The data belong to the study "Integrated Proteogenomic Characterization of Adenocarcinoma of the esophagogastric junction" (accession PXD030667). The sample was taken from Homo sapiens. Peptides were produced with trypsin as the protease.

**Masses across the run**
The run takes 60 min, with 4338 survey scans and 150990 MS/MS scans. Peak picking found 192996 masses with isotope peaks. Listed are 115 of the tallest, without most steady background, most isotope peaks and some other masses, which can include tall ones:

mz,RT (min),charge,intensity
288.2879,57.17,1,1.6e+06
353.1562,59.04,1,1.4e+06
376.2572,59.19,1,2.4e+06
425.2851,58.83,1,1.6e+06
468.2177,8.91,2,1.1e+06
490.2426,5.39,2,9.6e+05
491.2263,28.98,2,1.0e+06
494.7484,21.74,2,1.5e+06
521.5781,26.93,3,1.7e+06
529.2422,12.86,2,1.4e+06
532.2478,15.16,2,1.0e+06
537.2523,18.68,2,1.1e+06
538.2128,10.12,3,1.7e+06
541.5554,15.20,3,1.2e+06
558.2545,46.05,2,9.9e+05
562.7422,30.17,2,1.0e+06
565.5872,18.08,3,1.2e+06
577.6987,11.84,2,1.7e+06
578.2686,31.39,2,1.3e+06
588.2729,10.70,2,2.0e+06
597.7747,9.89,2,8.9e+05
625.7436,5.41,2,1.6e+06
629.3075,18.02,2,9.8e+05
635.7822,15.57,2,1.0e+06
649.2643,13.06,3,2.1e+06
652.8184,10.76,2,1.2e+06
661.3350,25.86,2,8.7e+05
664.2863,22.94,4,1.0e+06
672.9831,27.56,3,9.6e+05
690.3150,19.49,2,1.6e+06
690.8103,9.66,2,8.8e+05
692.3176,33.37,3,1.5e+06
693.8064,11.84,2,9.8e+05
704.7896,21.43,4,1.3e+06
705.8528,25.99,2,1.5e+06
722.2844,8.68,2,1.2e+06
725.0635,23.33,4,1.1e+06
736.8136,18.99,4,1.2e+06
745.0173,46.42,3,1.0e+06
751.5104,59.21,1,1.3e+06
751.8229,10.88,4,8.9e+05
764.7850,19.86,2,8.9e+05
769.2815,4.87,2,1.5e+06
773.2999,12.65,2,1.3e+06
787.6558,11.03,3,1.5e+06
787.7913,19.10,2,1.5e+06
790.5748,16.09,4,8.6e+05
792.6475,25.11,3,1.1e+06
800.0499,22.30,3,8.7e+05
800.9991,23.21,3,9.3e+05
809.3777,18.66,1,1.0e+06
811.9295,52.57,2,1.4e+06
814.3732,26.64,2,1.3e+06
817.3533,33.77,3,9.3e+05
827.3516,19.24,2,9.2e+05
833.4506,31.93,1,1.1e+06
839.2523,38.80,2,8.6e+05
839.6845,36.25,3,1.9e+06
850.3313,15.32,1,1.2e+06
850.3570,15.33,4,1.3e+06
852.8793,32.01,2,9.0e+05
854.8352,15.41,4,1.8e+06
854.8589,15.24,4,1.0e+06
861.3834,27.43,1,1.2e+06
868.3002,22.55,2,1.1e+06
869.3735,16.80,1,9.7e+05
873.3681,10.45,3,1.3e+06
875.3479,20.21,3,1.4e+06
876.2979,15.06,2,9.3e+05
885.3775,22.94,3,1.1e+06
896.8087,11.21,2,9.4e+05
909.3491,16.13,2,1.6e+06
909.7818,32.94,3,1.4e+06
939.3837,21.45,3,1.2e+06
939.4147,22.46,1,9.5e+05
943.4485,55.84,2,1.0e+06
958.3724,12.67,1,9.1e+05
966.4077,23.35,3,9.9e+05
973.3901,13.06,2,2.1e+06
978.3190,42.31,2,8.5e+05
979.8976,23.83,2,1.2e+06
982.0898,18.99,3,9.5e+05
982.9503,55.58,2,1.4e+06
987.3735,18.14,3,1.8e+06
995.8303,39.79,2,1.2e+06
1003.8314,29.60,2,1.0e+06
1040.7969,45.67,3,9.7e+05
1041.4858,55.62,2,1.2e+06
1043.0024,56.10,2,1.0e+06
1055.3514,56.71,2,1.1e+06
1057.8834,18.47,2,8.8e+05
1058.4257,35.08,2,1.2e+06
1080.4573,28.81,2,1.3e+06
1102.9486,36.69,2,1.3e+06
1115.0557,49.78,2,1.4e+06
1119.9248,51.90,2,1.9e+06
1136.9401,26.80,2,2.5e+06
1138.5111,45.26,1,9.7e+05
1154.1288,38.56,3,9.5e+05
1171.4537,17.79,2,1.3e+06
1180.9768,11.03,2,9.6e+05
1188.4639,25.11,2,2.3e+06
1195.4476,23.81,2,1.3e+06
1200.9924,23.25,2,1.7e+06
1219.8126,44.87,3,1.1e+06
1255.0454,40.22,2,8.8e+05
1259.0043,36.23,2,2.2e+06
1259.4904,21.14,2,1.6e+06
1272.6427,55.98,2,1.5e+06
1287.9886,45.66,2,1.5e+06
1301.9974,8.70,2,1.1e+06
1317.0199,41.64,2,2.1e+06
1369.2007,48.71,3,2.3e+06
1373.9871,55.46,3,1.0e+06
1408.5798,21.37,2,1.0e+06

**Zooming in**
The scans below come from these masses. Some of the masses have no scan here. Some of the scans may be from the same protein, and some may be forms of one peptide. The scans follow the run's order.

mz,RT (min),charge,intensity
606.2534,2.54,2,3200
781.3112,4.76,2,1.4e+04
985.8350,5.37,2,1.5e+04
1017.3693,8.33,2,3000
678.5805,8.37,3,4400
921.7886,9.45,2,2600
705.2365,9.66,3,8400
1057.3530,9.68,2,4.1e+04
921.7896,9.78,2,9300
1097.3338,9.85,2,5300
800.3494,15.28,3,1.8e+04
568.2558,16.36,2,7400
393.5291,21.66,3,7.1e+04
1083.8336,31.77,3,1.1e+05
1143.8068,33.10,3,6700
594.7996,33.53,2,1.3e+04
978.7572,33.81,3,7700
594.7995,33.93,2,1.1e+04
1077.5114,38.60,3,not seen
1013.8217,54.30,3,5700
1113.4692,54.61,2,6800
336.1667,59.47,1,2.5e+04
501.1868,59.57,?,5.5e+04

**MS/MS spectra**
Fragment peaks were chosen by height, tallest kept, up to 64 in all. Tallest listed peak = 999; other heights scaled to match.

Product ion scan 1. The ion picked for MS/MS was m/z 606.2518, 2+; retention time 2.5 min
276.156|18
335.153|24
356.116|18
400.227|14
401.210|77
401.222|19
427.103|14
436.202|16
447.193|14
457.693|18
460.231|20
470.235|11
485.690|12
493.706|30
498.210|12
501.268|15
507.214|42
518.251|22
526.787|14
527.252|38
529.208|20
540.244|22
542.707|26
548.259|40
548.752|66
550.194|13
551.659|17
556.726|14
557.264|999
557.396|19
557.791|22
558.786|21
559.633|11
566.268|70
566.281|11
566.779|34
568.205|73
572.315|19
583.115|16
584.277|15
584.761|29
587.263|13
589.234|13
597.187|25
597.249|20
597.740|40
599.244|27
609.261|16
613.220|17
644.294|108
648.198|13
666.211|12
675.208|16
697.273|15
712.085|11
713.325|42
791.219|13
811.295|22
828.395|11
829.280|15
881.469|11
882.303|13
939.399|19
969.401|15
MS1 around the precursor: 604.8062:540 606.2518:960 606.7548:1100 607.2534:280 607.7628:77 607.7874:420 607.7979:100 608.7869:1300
Suggested sequence: KDREDS(+79.97)PER
Est. probability: 95%
Protein: Clathrin interactor 1 (CLINT1, Q14677)
Interpreted peaks: 557.264: precursor-H3PO4++; 644.294: b5+; 401.210: y3+; 568.205: y4+; 597.740: precursor-NH3++; 811.295: b6+; 597.249: precursor-H2O++; 400.227: b3+; 550.194: y4-H2O+; 666.211: y5-NH3+; 470.235: y4-H3PO4+

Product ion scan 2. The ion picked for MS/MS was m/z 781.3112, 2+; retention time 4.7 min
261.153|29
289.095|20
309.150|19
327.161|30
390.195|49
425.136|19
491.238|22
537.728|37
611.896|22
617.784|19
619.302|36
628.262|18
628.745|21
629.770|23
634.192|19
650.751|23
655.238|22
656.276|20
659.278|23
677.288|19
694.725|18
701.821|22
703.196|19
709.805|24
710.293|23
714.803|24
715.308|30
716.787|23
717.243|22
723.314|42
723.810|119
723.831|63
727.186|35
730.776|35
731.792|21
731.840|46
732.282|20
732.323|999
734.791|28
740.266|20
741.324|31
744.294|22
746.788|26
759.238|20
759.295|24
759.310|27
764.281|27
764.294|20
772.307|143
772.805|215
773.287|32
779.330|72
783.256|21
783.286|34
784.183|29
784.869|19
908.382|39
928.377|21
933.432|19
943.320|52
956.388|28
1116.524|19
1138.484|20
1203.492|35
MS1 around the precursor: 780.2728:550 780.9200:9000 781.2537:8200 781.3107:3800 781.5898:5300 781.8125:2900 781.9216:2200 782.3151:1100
Suggested sequence: KES(+79.97)ETQC(+57.02)QTENK
Est. probability: 90%
Also possible: KESET(+79.97)QC(+57.02)QTENK (10%)
Protein: Eukaryotic translation initiation factor 2-alpha kinase 3 (EIF2AK3, Q9NZJ5)
Interpreted peaks (best match): 732.323: precursor-H3PO4++; 772.805: precursor-NH3++; 772.307: precursor-H2O++; 779.330: y6+; 943.320: b7+; 390.195: y3+; 537.728: b9-H3PO4++; 619.302: y5+; 1203.492: b10-H3PO4+; 783.286: b6+; 327.161: b3-H3PO4+; 261.153: y2+; 659.278: b11-H3PO4++; 655.238: b5+; 491.238: y4+; 289.095: internal QC(+57.02); 425.136: b3+

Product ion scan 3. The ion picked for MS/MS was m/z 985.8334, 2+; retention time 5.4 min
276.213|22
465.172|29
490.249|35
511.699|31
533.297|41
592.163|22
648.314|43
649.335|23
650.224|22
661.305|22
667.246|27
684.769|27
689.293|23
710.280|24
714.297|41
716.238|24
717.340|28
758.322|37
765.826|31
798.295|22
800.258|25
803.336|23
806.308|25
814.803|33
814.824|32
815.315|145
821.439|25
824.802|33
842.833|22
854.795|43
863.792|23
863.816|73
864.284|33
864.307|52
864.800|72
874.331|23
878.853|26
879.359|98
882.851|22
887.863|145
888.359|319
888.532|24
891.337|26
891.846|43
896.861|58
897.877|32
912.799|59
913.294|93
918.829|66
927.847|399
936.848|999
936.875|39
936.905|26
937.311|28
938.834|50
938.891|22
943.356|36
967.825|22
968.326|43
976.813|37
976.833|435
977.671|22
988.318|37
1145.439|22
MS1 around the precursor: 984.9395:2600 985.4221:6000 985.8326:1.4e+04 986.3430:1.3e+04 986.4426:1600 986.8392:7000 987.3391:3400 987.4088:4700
Suggested sequence: EDSPERC(+57.02)S(+79.97)DS(+79.97)DEEKK
Est. probability: 85%
Also possible: EDS(+79.97)PERC(+57.02)SDS(+79.97)DEEKK (15%)
Protein: Clathrin interactor 1 (CLINT1, Q14677)
Interpreted peaks (best match): 936.848: precursor-H3PO4++; 976.833: precursor-H2O++; 815.315: y6+; 913.294: b14++ isotope; 863.816: y13++; 912.799: b14++; 648.314: y5+; 854.795: y13-H2O++; 533.297: y4+; 714.297: b6+; 943.356: b8-H3PO4+; 814.824: y13-H3PO4++; 717.340: y6-H3PO4+; 874.331: b7+; 863.792: b14-H3PO4++; 798.295: y6-NH3+

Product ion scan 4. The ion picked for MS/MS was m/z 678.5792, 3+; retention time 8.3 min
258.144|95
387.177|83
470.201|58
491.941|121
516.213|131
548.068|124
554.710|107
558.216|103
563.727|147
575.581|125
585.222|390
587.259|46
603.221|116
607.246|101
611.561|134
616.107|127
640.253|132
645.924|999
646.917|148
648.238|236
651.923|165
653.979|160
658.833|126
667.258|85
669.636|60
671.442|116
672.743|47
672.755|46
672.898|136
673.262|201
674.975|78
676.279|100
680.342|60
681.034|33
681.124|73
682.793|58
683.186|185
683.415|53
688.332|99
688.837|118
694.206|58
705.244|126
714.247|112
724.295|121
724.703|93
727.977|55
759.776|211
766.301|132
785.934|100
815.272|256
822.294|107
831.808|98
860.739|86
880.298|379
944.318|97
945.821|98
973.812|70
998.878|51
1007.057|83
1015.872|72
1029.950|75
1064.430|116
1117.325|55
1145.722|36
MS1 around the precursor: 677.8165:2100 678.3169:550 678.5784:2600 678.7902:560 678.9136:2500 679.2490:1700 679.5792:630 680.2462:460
Suggested sequence: DREDS(+79.97)PERC(+57.02)SDSDEEK
Est. probability: 85%
Also possible: something else (15%)
Protein: Clathrin interactor 1 (CLINT1, Q14677)
Interpreted peaks: 645.924: precursor-H3PO4+++; 585.222: b5-H3PO4+; 815.272: b13++; 759.776: y12++; 672.898: precursor-NH3+++; 766.301: b13-H3PO4++; 516.213: b4+; 705.244: y6-NH3+; 714.247: b11++; 554.710: y9-NH3++; 607.246: y5+; 676.279: y11++; 944.318: b15++; 258.144: y2-H2O+; 667.258: y11-H2O++

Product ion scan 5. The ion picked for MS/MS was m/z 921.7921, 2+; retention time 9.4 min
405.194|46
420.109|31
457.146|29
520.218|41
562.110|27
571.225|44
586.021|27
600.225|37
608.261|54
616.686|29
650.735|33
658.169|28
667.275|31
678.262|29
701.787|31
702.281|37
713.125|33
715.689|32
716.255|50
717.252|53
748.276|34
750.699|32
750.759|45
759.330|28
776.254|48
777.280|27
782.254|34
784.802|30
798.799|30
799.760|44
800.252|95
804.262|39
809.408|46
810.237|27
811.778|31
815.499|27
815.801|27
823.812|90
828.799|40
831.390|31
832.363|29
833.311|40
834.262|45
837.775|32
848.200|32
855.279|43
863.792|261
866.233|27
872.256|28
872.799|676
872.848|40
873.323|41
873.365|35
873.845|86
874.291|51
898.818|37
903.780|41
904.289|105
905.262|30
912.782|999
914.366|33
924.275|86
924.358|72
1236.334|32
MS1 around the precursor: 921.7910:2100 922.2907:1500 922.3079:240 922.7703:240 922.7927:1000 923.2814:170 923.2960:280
Suggested sequence: EDS(+79.97)PERC(+57.02)S(+79.97)DSDEEK
Est. probability: 70%
Also possible: EDS(+79.97)PERC(+57.02)SDS(+79.97)DEEK (15%)
Protein: Clathrin interactor 1 (CLINT1, Q14677)
Interpreted peaks (best match): 912.782: precursor-H2O++; 872.799: precursor-H3PO4++; 716.255: y11++; 776.254: b6-H2O+; 405.194: y3+; 750.759: y12-H3PO4++; 799.760: y12++; 520.218: y4+; 1236.334: b9+; 667.275: y11-H3PO4++; 872.256: y7-NH3+

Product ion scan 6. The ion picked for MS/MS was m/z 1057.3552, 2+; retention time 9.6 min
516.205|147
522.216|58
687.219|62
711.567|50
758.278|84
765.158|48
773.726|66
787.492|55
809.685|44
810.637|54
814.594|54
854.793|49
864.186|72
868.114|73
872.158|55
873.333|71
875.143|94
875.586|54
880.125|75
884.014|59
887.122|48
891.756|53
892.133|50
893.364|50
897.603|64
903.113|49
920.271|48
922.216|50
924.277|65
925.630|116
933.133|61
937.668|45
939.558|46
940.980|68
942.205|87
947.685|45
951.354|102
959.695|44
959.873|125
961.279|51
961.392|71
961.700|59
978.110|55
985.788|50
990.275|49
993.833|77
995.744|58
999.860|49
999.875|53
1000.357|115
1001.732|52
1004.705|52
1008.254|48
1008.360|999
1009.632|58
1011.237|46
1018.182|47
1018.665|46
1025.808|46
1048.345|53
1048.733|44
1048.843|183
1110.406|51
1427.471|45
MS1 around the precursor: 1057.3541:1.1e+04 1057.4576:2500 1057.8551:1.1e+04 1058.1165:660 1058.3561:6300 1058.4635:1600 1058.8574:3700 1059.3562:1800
Suggested sequence: DREDS(+79.97)PERC(+57.02)SDS(+79.97)DEEK
Est. probability: 60%
Also possible: DREDSPERC(+57.02)S(+79.97)DS(+79.97)DEEK (25%); something else (15%)
Protein: Clathrin interactor 1 (CLINT1, Q14677)
Interpreted peaks (best match): 1008.360: precursor-H3PO4++; 1048.843: precursor-NH3++; 516.205: b4+; 1000.357: y15++ isotope; 951.354: y8-H3PO4+; 687.219: y5+; 1048.345: precursor-H2O++; 999.860: y15++; 1427.471: b11+

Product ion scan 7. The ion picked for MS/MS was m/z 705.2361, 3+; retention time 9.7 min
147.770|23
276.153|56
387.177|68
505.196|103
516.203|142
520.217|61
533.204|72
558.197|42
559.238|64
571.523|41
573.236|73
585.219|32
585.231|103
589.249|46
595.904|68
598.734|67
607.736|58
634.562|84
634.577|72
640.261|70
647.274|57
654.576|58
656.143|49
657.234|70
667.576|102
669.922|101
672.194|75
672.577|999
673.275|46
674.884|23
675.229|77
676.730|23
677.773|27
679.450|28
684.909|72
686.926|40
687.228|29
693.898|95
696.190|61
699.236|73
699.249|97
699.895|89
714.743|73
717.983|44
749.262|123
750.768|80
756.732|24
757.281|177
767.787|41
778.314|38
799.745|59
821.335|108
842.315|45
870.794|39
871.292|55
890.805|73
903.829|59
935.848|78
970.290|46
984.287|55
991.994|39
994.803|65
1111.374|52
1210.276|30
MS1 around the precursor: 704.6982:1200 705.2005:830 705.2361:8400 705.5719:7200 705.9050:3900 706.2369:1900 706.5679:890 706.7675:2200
Relative to scan 4, the neutral mass is about 79.97 Da heavier. Shared peaks include that scan's b4+. Shifted by that mass, divided by the ion's charge: scan 4's b15++ to 984.287, y5+ to 687.228, y12++ to 799.745.
Suggested sequence: DREDS(+79.97)PERC(+57.02)SDS(+79.97)DEEK
Est. probability: 70%
Also possible: DREDSPERC(+57.02)S(+79.97)DS(+79.97)DEEK (25%)
Protein: Clathrin interactor 1 (CLINT1, Q14677)
Interpreted peaks (best match): 672.577: precursor-H3PO4+++; 516.203: b4+; 585.231: b5-H3PO4+; 750.768: y12-H3PO4++; 699.236: precursor-H2O+++; 533.204: b8++; 387.177: y3-H2O+; 520.217: y4+; 799.745: y12++; 607.736: b10-H3PO4++; 276.153: y2+; 871.292: b14-H3PO4++ isotope; 984.287: b15++; 589.249: y5-H3PO4+; 870.794: b14-H3PO4++; 687.228: y5+

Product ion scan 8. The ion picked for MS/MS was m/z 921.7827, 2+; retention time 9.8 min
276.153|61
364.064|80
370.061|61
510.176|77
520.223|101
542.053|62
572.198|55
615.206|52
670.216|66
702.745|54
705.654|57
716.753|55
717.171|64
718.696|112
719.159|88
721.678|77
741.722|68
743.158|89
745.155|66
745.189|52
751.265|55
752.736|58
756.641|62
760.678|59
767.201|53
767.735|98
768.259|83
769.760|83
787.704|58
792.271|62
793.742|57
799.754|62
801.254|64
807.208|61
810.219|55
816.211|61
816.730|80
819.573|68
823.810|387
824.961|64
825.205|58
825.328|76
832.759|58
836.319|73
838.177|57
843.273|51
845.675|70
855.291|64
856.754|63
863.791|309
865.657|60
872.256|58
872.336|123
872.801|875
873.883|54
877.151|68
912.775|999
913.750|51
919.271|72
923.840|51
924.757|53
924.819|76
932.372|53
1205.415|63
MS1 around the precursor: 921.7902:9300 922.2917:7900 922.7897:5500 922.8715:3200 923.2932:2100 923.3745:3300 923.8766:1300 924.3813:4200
Suggested sequence: EDS(+79.97)PERC(+57.02)SDS(+79.97)DEEK
Est. probability: 45%
Also possible: EDS(+79.97)PERC(+57.02)S(+79.97)DSDEEK (40%); something else (15%)
Protein: Clathrin interactor 1 (CLINT1, Q14677)
Interpreted peaks (best match): 912.775: precursor-H2O++; 872.801: precursor-H3PO4++; 520.223: y4+; 1205.415: y9+; 799.754: y12++; 276.153: y2+; 872.256: y7-NH3+

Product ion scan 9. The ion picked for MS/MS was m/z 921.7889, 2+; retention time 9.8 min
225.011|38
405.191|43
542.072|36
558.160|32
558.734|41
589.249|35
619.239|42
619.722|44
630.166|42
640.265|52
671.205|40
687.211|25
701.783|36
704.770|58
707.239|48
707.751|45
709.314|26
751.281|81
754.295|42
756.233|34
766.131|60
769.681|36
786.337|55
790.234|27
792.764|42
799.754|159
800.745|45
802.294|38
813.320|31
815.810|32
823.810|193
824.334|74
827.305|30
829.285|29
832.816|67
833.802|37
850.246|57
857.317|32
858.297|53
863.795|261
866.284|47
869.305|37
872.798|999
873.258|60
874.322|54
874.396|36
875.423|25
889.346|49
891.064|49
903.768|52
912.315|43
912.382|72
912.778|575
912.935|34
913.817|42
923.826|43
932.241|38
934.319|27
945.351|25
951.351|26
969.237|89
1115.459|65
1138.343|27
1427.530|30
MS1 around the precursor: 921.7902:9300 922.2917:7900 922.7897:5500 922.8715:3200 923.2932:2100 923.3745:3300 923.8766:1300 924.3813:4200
Relative to scan 3, the neutral mass is about 128.09 Da lighter. The peaks in common include that scan's b7+. Shifted by that mass, divided by the ion's charge: scan 3's y6+ to 687.211 (y5+ here), y13++ to 799.754 (y12++ here).
Suggested sequence: EDSPERC(+57.02)S(+79.97)DS(+79.97)DEEK
Est. probability: 90%
Protein: Clathrin interactor 1 (CLINT1, Q14677)
Interpreted peaks: 872.798: precursor-H3PO4++; 912.778: precursor-H2O++; 799.754: y12++; 969.237: y7+; 874.322: b7+; 707.239: y11-H3PO4++; 405.191: y3+; 589.249: y5-H3PO4+; 756.233: y11++; 1138.343: b9-H2O+; 687.211: y5+

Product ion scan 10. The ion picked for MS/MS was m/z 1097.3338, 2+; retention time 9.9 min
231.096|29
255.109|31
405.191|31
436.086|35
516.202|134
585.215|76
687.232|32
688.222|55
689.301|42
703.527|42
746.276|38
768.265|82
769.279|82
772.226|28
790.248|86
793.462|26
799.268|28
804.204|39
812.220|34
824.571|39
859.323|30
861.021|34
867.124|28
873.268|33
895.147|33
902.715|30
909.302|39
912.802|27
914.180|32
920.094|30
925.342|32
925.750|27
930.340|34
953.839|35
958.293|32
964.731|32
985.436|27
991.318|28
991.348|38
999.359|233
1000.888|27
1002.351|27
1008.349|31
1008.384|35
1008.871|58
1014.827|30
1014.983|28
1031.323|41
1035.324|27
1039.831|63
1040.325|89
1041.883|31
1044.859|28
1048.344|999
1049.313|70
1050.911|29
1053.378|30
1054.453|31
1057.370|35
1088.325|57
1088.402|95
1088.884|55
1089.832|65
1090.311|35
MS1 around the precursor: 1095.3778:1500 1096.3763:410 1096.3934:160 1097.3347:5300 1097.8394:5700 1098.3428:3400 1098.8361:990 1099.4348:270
Suggested sequence: DREDS(+79.97)PERC(+57.02)S(+79.97)DS(+79.97)DEEK
Est. probability: 30%
Also possible: something else (70%)
Protein: Clathrin interactor 1 (CLINT1, Q14677), if the peptide is right
Interpreted peaks: 1048.344: precursor-H3PO4++; 516.202: b4+; 1040.325: y15++ isotope; 585.215: b5-H3PO4+; 1039.831: y15++; 1088.325: precursor-H2O++; 1031.323: y8-H3PO4+; 909.302: b7+; 687.232: y5+; 255.109: b2-NH3+; 405.191: y3+; 912.802: y14-H3PO4++

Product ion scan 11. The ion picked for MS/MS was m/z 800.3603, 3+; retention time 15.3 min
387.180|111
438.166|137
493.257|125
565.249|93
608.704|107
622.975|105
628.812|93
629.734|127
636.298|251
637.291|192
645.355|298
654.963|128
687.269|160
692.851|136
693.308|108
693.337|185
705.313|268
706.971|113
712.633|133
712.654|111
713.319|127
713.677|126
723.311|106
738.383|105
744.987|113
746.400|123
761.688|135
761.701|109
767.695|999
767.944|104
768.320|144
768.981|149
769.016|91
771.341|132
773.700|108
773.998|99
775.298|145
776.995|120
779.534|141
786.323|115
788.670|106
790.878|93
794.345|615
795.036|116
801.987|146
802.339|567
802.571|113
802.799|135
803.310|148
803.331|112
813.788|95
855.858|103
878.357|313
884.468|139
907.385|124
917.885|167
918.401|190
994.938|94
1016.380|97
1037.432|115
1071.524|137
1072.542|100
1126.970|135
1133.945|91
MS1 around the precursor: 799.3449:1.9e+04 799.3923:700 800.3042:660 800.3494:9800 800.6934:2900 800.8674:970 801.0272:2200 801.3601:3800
Suggested sequence: YTGDKAS(+79.97)PDQNASTHTPQSSVK
Est. probability: 70%
Also possible: something else (30%)
Protein: Clathrin interactor 1 (CLINT1, Q14677), if the peptide is right
Interpreted peaks: 767.695: precursor-H3PO4+++; 794.345: precursor-H2O+++; 645.355: y6+; 705.313: b7-H3PO4+; 636.298: b6+; 917.885: y17++; 803.310: b7+; 775.298: a7+; 1071.524: y10+; 692.851: y13++; 1126.970: b21++; 746.400: y7+; 693.308: y19+++; 628.812: y12++

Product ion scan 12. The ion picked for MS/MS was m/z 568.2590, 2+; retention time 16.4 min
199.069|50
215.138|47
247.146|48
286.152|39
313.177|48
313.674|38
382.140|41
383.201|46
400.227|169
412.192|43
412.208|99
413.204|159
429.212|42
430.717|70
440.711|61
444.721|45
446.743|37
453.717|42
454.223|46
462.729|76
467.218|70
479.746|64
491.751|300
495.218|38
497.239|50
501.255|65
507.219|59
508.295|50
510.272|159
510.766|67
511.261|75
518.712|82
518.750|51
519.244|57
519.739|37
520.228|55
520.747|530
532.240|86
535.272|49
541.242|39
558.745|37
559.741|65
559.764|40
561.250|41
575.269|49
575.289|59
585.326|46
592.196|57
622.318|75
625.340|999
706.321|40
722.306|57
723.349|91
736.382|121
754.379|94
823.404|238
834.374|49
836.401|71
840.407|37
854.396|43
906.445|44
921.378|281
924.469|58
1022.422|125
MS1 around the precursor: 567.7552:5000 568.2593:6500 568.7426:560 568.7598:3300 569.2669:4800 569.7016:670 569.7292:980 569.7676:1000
Suggested sequence: LTS(+79.97)EPQPQR
Est. probability: 99%
Protein: Ras-related protein Rab-14 (RAB14, P61106)
Interpreted peaks: 625.340: y5+; 921.378: y7+; 823.404: y7-H3PO4+; 400.227: y3+; 510.272: y4-H2O+; 413.204: b4-H3PO4+; 1022.422: y8+; 412.208: y7-H3PO4++; 754.379: y6+; 462.729: y8-H3PO4++; 511.261: y4-NH3+; 559.741: precursor-NH3++; 313.177: y5++; 215.138: b2+; 383.201: y3-NH3+; 382.140: b3+; 286.152: y2-NH3+

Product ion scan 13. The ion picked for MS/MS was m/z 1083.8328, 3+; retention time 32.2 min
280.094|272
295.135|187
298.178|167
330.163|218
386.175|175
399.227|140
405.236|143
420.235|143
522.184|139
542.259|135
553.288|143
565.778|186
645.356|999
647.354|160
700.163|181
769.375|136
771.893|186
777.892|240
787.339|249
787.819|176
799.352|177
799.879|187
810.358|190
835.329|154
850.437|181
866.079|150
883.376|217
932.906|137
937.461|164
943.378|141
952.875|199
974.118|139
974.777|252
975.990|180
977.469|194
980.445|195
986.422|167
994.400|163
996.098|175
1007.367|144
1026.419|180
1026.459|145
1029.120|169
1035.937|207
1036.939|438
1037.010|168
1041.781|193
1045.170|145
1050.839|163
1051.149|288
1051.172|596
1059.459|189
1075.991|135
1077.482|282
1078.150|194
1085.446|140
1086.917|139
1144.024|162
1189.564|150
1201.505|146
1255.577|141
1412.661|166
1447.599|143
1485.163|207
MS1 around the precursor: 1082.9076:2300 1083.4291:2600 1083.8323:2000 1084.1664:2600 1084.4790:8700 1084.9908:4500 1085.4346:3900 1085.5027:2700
Suggested sequence: TIDLGAAAHYTGDKAS(+79.97)PDQNASTHTPQSSVK with an M+1 precursor
Est. probability: 40%
Also possible: something else (60%)
Protein: Clathrin interactor 1 (CLINT1, Q14677), if the peptide is right
Interpreted peaks: 645.356: y6+; 1051.172: precursor-H3PO4+++ isotope; 1077.482: precursor-H2O+++; 777.892: b16-H3PO4++; 330.163: b3+; 1059.459: y20-NH3++; 850.437: b9+; 1050.839: precursor-H3PO4+++; 553.288: b6-H2O+; 932.906: b18++

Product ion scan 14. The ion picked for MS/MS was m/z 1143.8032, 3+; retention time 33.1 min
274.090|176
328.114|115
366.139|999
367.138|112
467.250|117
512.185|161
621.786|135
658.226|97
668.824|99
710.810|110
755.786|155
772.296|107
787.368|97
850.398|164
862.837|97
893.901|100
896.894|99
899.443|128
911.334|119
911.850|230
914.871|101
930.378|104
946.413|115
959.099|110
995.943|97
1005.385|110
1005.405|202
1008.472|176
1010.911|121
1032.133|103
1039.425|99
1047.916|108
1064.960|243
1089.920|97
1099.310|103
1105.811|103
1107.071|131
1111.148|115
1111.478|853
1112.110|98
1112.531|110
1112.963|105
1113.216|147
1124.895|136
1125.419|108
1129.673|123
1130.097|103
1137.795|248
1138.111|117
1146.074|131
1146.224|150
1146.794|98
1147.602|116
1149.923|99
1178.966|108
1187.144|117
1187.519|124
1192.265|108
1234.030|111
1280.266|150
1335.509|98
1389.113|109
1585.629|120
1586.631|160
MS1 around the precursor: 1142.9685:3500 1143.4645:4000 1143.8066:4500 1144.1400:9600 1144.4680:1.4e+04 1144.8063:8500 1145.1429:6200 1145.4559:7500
Suggested sequence: KESETQC(+57.02)QTENKYDSVSGEANDSS(+79.97)WNDIK
Est. probability: 15%
Also possible: KES(+79.97)ETQC(+57.02)QTENKYDSVSGEANDSSWNDIK (10%); KESETQC(+57.02)QTENKYDSVSGEANDS(+79.97)SWNDIK (10%); KESET(+79.97)QC(+57.02)QTENKYDSVSGEANDSSWNDIK (10%); something else (55%)
Protein: Eukaryotic translation initiation factor 2-alpha kinase 3 (EIF2AK3, Q9NZJ5), if the peptide is right
Interpreted peaks (best match): 1137.795: precursor-H2O+++; 1586.631: y27++; 1585.629: b27++; 1138.111: precursor-NH3+++; 946.413: y8-H3PO4+; 1111.148: precursor-H3PO4+++; 1047.916: y18++; 914.871: b15++; 1039.425: y18-NH3++

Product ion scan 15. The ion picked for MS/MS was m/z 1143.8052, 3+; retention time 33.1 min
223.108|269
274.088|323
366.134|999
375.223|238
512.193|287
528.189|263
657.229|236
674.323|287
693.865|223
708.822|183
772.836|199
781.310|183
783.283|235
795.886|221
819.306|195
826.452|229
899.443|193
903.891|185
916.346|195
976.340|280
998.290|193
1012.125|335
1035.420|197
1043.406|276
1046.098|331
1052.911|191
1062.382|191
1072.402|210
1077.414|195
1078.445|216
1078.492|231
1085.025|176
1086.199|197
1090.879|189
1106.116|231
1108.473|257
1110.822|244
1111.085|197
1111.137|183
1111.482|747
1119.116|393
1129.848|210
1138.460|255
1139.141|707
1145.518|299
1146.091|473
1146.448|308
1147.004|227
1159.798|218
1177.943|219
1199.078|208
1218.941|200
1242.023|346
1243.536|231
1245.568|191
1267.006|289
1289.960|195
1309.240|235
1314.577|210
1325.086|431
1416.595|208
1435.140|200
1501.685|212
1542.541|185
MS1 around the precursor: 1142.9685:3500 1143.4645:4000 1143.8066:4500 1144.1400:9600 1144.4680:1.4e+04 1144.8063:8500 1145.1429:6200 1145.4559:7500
Suggested sequence: KES(+79.97)ETQC(+57.02)QTENKYDSVSGEANDSSWNDIK
Est. probability: 20%
Also possible: KESETQC(+57.02)QTENKYDSVS(+79.97)GEANDSSWNDIK (15%); KESETQC(+57.02)QTENKYDS(+79.97)VSGEANDSSWNDIK (10%); KESET(+79.97)QC(+57.02)QTENKYDSVSGEANDSSWNDIK (5%); something else (50%)
Protein: Eukaryotic translation initiation factor 2-alpha kinase 3 (EIF2AK3, Q9NZJ5), if the peptide is right
Interpreted peaks (best match): 1242.023: b22-H3PO4++; 375.223: y3+; 783.283: b6+; 1078.492: y9+; 1111.137: precursor-H3PO4+++

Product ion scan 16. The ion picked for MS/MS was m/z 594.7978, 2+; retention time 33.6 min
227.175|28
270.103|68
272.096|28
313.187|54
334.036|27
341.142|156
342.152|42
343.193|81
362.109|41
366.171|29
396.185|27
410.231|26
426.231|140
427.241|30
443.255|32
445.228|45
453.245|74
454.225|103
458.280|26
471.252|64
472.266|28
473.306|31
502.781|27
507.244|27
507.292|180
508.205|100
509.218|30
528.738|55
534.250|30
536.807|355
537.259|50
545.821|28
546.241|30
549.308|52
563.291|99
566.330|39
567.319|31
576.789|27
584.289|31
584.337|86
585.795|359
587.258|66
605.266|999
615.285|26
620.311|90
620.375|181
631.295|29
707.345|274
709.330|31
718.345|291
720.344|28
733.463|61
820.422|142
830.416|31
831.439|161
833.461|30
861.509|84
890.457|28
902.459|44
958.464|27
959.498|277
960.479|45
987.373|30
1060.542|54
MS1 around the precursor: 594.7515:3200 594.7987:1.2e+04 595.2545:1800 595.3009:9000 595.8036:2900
Suggested sequence: QTGAILPPS(+79.97)PK
Est. probability: 99%
Protein: Lipoamide acyltransferase component of branched-chain alpha-keto acid dehydrogenase complex, mitochondrial (DBT, P11182)
Interpreted peaks: 605.266: y5+; 585.795: precursor-H2O++; 718.345: y6+; 959.498: y9+; 620.375: y6-H3PO4+; 507.292: y5-H3PO4+; 831.439: y7+; 341.142: b4-NH3+; 454.225: b5-NH3+; 508.205: y4+; 584.337: b6+; 861.509: y9-H3PO4+; 343.193: internal TGAI; 453.245: b5-H2O+; 270.103: b3-NH3+; 587.258: y5-H2O+; 471.252: b5+; 733.463: y7-H3PO4+; 313.187: y3-H3PO4+; 1060.542: y10+; 902.459: y8+; 362.109: internal PPS(+79.97); 566.330: b6-H2O+; 567.319: b6-NH3+; 227.175: internal IL; 545.821: precursor-H3PO4++; 410.231: y4-H3PO4+

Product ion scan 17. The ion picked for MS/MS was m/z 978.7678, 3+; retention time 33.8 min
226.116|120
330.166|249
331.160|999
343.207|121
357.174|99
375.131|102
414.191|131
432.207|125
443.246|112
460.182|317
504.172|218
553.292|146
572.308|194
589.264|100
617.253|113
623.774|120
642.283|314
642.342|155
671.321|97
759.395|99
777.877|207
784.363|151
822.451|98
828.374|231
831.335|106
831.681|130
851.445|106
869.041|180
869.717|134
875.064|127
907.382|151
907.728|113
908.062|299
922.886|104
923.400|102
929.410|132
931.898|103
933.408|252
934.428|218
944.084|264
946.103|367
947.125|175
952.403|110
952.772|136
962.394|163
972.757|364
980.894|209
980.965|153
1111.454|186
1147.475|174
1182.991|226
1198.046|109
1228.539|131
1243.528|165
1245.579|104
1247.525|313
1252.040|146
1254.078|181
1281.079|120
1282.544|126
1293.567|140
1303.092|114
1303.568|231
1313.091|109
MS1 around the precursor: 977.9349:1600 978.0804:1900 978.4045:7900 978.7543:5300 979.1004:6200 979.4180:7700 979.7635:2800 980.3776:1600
Suggested sequence: TIDLGAAAHYTGDKAS(+79.97)PDQNASTHTPQS
Est. probability: 85%
Also possible: something else (15%)
Protein: Clathrin interactor 1 (CLINT1, Q14677)
Interpreted peaks: 331.160: y3+; 946.103: precursor-H3PO4+++; 972.757: precursor-H2O+++; 330.166: b3+; 828.374: y8+; 777.877: b16-H3PO4++; 1111.454: y20++; 1254.078: y25-H3PO4++; 869.041: y25+++; 1243.528: b24-NH3++; 642.342: b7+; 907.382: y26+++; 553.292: b6-H2O+; 1252.040: b24++; 1293.567: b25-H2O++; 414.191: y4-H2O+; 1282.544: y12+; 432.207: y4+; 443.246: b4+; 952.403: y18-H2O++; 357.174: internal DLGA

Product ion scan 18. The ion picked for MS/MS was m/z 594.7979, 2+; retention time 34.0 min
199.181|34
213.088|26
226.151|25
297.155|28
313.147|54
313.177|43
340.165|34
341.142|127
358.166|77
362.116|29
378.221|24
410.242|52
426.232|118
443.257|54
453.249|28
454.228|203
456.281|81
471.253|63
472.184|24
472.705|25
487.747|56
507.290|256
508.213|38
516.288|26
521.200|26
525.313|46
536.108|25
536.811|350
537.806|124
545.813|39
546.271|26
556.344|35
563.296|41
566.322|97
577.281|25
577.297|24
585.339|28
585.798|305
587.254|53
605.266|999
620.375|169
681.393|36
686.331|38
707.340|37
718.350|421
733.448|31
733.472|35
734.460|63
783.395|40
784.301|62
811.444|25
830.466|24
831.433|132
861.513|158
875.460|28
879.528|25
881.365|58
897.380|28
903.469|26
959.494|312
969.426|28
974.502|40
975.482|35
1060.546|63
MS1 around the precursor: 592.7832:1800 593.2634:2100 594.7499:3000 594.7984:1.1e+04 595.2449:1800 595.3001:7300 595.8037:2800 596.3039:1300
The same precursor as scan 16 and at about the same time. Recurring here: that scan's b5+, y4+, y5+, y6+, y7+, y9+ and y10+.
Suggested sequence: QTGAILPPS(+79.97)PK
Est. probability: 99%
Protein: Lipoamide acyltransferase component of branched-chain alpha-keto acid dehydrogenase complex, mitochondrial (DBT, P11182)
Interpreted peaks: 605.266: y5+; 718.350: y6+; 959.494: y9+; 585.798: precursor-H2O++; 507.290: y5-H3PO4+; 454.228: b5-NH3+; 620.375: y6-H3PO4+; 861.513: y9-H3PO4+; 831.433: y7+; 341.142: b4-NH3+; 566.322: b6-H2O+; 358.166: b4+; 471.253: b5+; 1060.546: y10+; 443.257: a5+; 587.254: y5-H2O+; 410.242: y4-H3PO4+; 545.813: precursor-H3PO4++; 508.213: y4+; 681.393: b7+; 733.448: y7-H3PO4+; 453.249: b5-H2O+; 213.088: b2-NH3+

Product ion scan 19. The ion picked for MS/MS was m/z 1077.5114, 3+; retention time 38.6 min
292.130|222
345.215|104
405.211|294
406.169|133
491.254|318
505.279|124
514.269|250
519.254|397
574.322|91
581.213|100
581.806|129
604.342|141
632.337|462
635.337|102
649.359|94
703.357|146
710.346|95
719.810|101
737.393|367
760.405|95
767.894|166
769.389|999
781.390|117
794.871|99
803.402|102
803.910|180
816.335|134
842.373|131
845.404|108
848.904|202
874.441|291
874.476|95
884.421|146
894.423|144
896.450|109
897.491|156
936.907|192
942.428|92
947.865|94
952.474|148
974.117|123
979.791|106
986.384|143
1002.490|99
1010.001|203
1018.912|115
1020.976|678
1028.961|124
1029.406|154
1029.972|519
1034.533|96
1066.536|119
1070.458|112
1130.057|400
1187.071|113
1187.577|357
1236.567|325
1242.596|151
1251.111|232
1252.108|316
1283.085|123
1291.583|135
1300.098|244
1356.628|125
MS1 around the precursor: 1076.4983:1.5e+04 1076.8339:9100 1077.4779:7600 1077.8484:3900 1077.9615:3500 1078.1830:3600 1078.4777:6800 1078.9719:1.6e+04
Suggested sequence: IYQNIQDGS(+79.97)LDLNAAESGVQHKPSAPQGGR
Est. probability: 99%
Protein: Ras-related protein Rab-14 (RAB14, P61106)
Interpreted peaks: 769.389: y8+; 632.337: b5+; 519.254: b4+; 405.211: b3+; 514.269: y5+; 1300.098: y25++; 1251.111: y25-H3PO4++; 1010.001: y20++; 803.910: y16++ isotope; 767.894: y15++; 897.491: y9+; 952.474: y19++; 703.357: y14++; 604.342: a5+; 1291.583: y25-NH3++; 406.169: internal YQN; 581.806: y11++; 1356.628: y26++; 1066.536: y21++; 1187.071: y24-H3PO4++; 803.402: y16++; 1034.533: y10+; 760.405: b6+

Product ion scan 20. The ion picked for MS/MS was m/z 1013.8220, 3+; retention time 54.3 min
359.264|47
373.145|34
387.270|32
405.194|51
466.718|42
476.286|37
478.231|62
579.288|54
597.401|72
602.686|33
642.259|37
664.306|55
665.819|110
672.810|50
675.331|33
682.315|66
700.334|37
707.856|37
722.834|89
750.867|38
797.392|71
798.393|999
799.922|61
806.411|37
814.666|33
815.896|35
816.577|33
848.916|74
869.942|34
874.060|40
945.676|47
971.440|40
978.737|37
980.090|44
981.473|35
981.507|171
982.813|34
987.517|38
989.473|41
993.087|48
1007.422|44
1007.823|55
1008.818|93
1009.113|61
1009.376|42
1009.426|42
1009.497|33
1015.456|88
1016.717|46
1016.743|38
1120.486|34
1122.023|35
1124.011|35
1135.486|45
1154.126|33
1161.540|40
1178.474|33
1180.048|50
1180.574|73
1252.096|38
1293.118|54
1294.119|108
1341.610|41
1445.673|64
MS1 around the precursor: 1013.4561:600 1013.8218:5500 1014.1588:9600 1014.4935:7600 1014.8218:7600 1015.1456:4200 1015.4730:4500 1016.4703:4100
Suggested sequence: GQAAQPEPSTGFTATPPAPDS(+79.97)PQEPLVLR
Est. probability: 90%
Protein: Transmembrane and ubiquitin-like domain-containing protein 1 (TMUB1, Q9BVT8)
Interpreted peaks: 798.393: y14++; 665.819: y11++; 848.916: y15++; 597.401: y5+; 682.315: b7+; 478.231: internal PPAPD; 799.922: y15-H3PO4++; 664.306: b7-H2O+; 1007.823: precursor-H2O+++; 476.286: y8++; 1122.023: y21-H2O++; 387.270: y3+

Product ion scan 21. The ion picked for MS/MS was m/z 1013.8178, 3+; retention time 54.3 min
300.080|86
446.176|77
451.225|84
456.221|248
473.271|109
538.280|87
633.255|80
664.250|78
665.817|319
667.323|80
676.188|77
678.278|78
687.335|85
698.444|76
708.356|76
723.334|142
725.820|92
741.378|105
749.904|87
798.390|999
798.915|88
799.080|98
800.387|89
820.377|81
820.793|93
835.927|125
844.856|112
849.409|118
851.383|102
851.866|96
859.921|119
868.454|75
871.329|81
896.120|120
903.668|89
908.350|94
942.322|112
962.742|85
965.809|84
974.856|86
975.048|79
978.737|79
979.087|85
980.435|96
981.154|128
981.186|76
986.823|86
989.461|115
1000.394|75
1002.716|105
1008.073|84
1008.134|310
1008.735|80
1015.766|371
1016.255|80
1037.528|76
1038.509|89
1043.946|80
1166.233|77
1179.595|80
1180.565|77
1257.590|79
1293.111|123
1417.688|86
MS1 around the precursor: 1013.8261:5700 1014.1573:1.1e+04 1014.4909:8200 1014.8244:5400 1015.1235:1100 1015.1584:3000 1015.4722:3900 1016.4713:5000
Suggested sequence: GQAAQPEPSTGFTATPPAPDS(+79.97)PQEPLVLR
Est. probability: 60%
Also possible: something else (40%)
Protein: Transmembrane and ubiquitin-like domain-containing protein 1 (TMUB1, Q9BVT8), if the peptide is right
Interpreted peaks: 798.390: y14++; 665.817: y11++; 1008.134: precursor-NH3+++; 456.221: b5+; 981.154: precursor-H3PO4+++; 1179.595: y22++

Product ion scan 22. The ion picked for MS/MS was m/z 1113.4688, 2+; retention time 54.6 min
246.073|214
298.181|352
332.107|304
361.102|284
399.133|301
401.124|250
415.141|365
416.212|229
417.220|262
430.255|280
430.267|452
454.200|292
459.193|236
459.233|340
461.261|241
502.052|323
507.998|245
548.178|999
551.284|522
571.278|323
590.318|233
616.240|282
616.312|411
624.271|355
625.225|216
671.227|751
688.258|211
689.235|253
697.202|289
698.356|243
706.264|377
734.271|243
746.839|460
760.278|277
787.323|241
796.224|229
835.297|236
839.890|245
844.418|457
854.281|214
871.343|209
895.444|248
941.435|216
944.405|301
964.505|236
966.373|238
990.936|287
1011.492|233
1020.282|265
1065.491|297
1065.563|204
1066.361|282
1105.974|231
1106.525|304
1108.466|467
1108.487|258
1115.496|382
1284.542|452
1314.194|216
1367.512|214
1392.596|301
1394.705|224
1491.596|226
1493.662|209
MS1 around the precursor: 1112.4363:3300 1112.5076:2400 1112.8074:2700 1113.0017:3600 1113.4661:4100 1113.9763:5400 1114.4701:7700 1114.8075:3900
Suggested sequence: DESTDWPLSSPS(+79.97)PMDAPSVK
Est. probability: 70%
Also possible: DESTDWPLSS(+79.97)PSPMDAPSVK (15%); something else (15%)
Protein: Eukaryotic translation initiation factor 2-alpha kinase 3 (EIF2AK3, Q9NZJ5)
Interpreted peaks (best match): 548.178: b5+; 1108.466: y10+; 746.839: y14++; 844.418: y8+; 430.267: y4+; 1284.542: b12-H3PO4+; 706.264: a6+; 415.141: b4-H2O+; 332.107: b3+; 944.405: b8+; 839.890: y15++; 734.271: b6+; 1394.705: y14-H3PO4+

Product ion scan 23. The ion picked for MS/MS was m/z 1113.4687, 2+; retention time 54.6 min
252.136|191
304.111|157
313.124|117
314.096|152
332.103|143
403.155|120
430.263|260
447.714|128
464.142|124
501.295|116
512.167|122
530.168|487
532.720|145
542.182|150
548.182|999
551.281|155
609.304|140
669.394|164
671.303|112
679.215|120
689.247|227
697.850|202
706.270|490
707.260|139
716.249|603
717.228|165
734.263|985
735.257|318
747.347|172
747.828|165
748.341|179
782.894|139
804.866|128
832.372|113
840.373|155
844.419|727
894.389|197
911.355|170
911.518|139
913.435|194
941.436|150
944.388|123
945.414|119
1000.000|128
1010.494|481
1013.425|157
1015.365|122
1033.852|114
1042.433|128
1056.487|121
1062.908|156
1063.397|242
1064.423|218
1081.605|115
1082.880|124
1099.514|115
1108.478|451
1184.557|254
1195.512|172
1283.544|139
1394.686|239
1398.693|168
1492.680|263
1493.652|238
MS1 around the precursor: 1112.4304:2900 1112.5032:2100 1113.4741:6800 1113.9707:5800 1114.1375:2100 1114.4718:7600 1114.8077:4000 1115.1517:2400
Suggested sequence: DESTDWPLSSPS(+79.97)PMDAPSVK
Est. probability: 99%
Protein: Eukaryotic translation initiation factor 2-alpha kinase 3 (EIF2AK3, Q9NZJ5)
Interpreted peaks: 548.182: b5+; 734.263: b6+; 844.419: y8+; 716.249: b6-H2O+; 530.168: b5-H2O+; 1010.494: y10-H3PO4+; 1108.478: y10+; 1492.680: y14+; 430.263: y4+; 1184.557: y12-H3PO4+; 1394.686: y14-H3PO4+; 697.850: y14-H3PO4++; 913.435: y9-H3PO4+; 1195.512: y11+; 304.111: a3+; 1013.425: b9-H2O+; 314.096: b3-H2O+; 332.103: b3+; 944.388: b8+; 679.215: internal PS(+79.97)PMDA; 501.295: y5+

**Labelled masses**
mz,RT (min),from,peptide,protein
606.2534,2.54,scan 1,KDREDS(+79.97)PER,CLINT1
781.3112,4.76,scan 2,KES(+79.97)ETQC(+57.02)QTENK (site uncertain),EIF2AK3
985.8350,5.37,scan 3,EDSPERC(+57.02)S(+79.97)DS(+79.97)DEEKK (site uncertain),CLINT1
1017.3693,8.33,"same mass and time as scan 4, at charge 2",DREDS(+79.97)PERC(+57.02)SDSDEEK,CLINT1
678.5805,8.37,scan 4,DREDS(+79.97)PERC(+57.02)SDSDEEK,CLINT1
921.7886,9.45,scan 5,EDS(+79.97)PERC(+57.02)S(+79.97)DSDEEK (site uncertain),CLINT1
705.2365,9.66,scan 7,DREDS(+79.97)PERC(+57.02)SDS(+79.97)DEEK (site uncertain),CLINT1
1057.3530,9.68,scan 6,DREDS(+79.97)PERC(+57.02)SDS(+79.97)DEEK (site uncertain),CLINT1
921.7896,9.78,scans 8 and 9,EDSPERC(+57.02)S(+79.97)DS(+79.97)DEEK,CLINT1
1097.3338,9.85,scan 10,DREDS(+79.97)PERC(+57.02)S(+79.97)DS(+79.97)DEEK (only a guess),"CLINT1, if the peptide is right"
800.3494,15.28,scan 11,YTGDKAS(+79.97)PDQNASTHTPQSSVK (uncertain),"CLINT1, if the peptide is right"
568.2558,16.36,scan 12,LTS(+79.97)EPQPQR,RAB14
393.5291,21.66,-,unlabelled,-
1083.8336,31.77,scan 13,TIDLGAAAHYTGDKAS(+79.97)PDQNASTHTPQSSVK with an M+1 precursor (only a guess),"CLINT1, if the peptide is right"
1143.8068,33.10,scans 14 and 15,KES(+79.97)ETQC(+57.02)QTENKYDSVSGEANDSSWNDIK (only a guess),"EIF2AK3, if the peptide is right"
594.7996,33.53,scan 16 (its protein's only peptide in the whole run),QTGAILPPS(+79.97)PK,DBT (rests on one peptide)
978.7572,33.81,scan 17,TIDLGAAAHYTGDKAS(+79.97)PDQNASTHTPQS,CLINT1
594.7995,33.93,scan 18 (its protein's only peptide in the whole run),QTGAILPPS(+79.97)PK,DBT (rests on one peptide)
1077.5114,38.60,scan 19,IYQNIQDGS(+79.97)LDLNAAESGVQHKPSAPQGGR,RAB14
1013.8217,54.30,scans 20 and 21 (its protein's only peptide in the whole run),GQAAQPEPSTGFTATPPAPDS(+79.97)PQEPLVLR,TMUB1 (rests on one peptide)
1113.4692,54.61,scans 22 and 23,DESTDWPLSSPS(+79.97)PMDAPSVK,EIF2AK3
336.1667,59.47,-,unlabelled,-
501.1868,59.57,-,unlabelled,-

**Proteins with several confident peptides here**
- Scans 1, 3, 4, 5, 6, 7, 8, 9 and 17: 5 peptides of Clathrin interactor 1 (CLINT1, Q14677). These scans cover residues 222-239 and 284-311 of its 625 residues. Scans 10, 11 and 13 may belong here too.
- Scans 2, 22 and 23: 2 peptides of Eukaryotic translation initiation factor 2-alpha kinase 3 (EIF2AK3, Q9NZJ5). These scans cover residues 553-564 and 677-696 of its 1116 residues. Scans 14 and 15 may belong here too.
- Scans 12 and 19: 2 peptides of Ras-related protein Rab-14 (RAB14, P61106). These scans cover residues 172-210 of its 215 residues.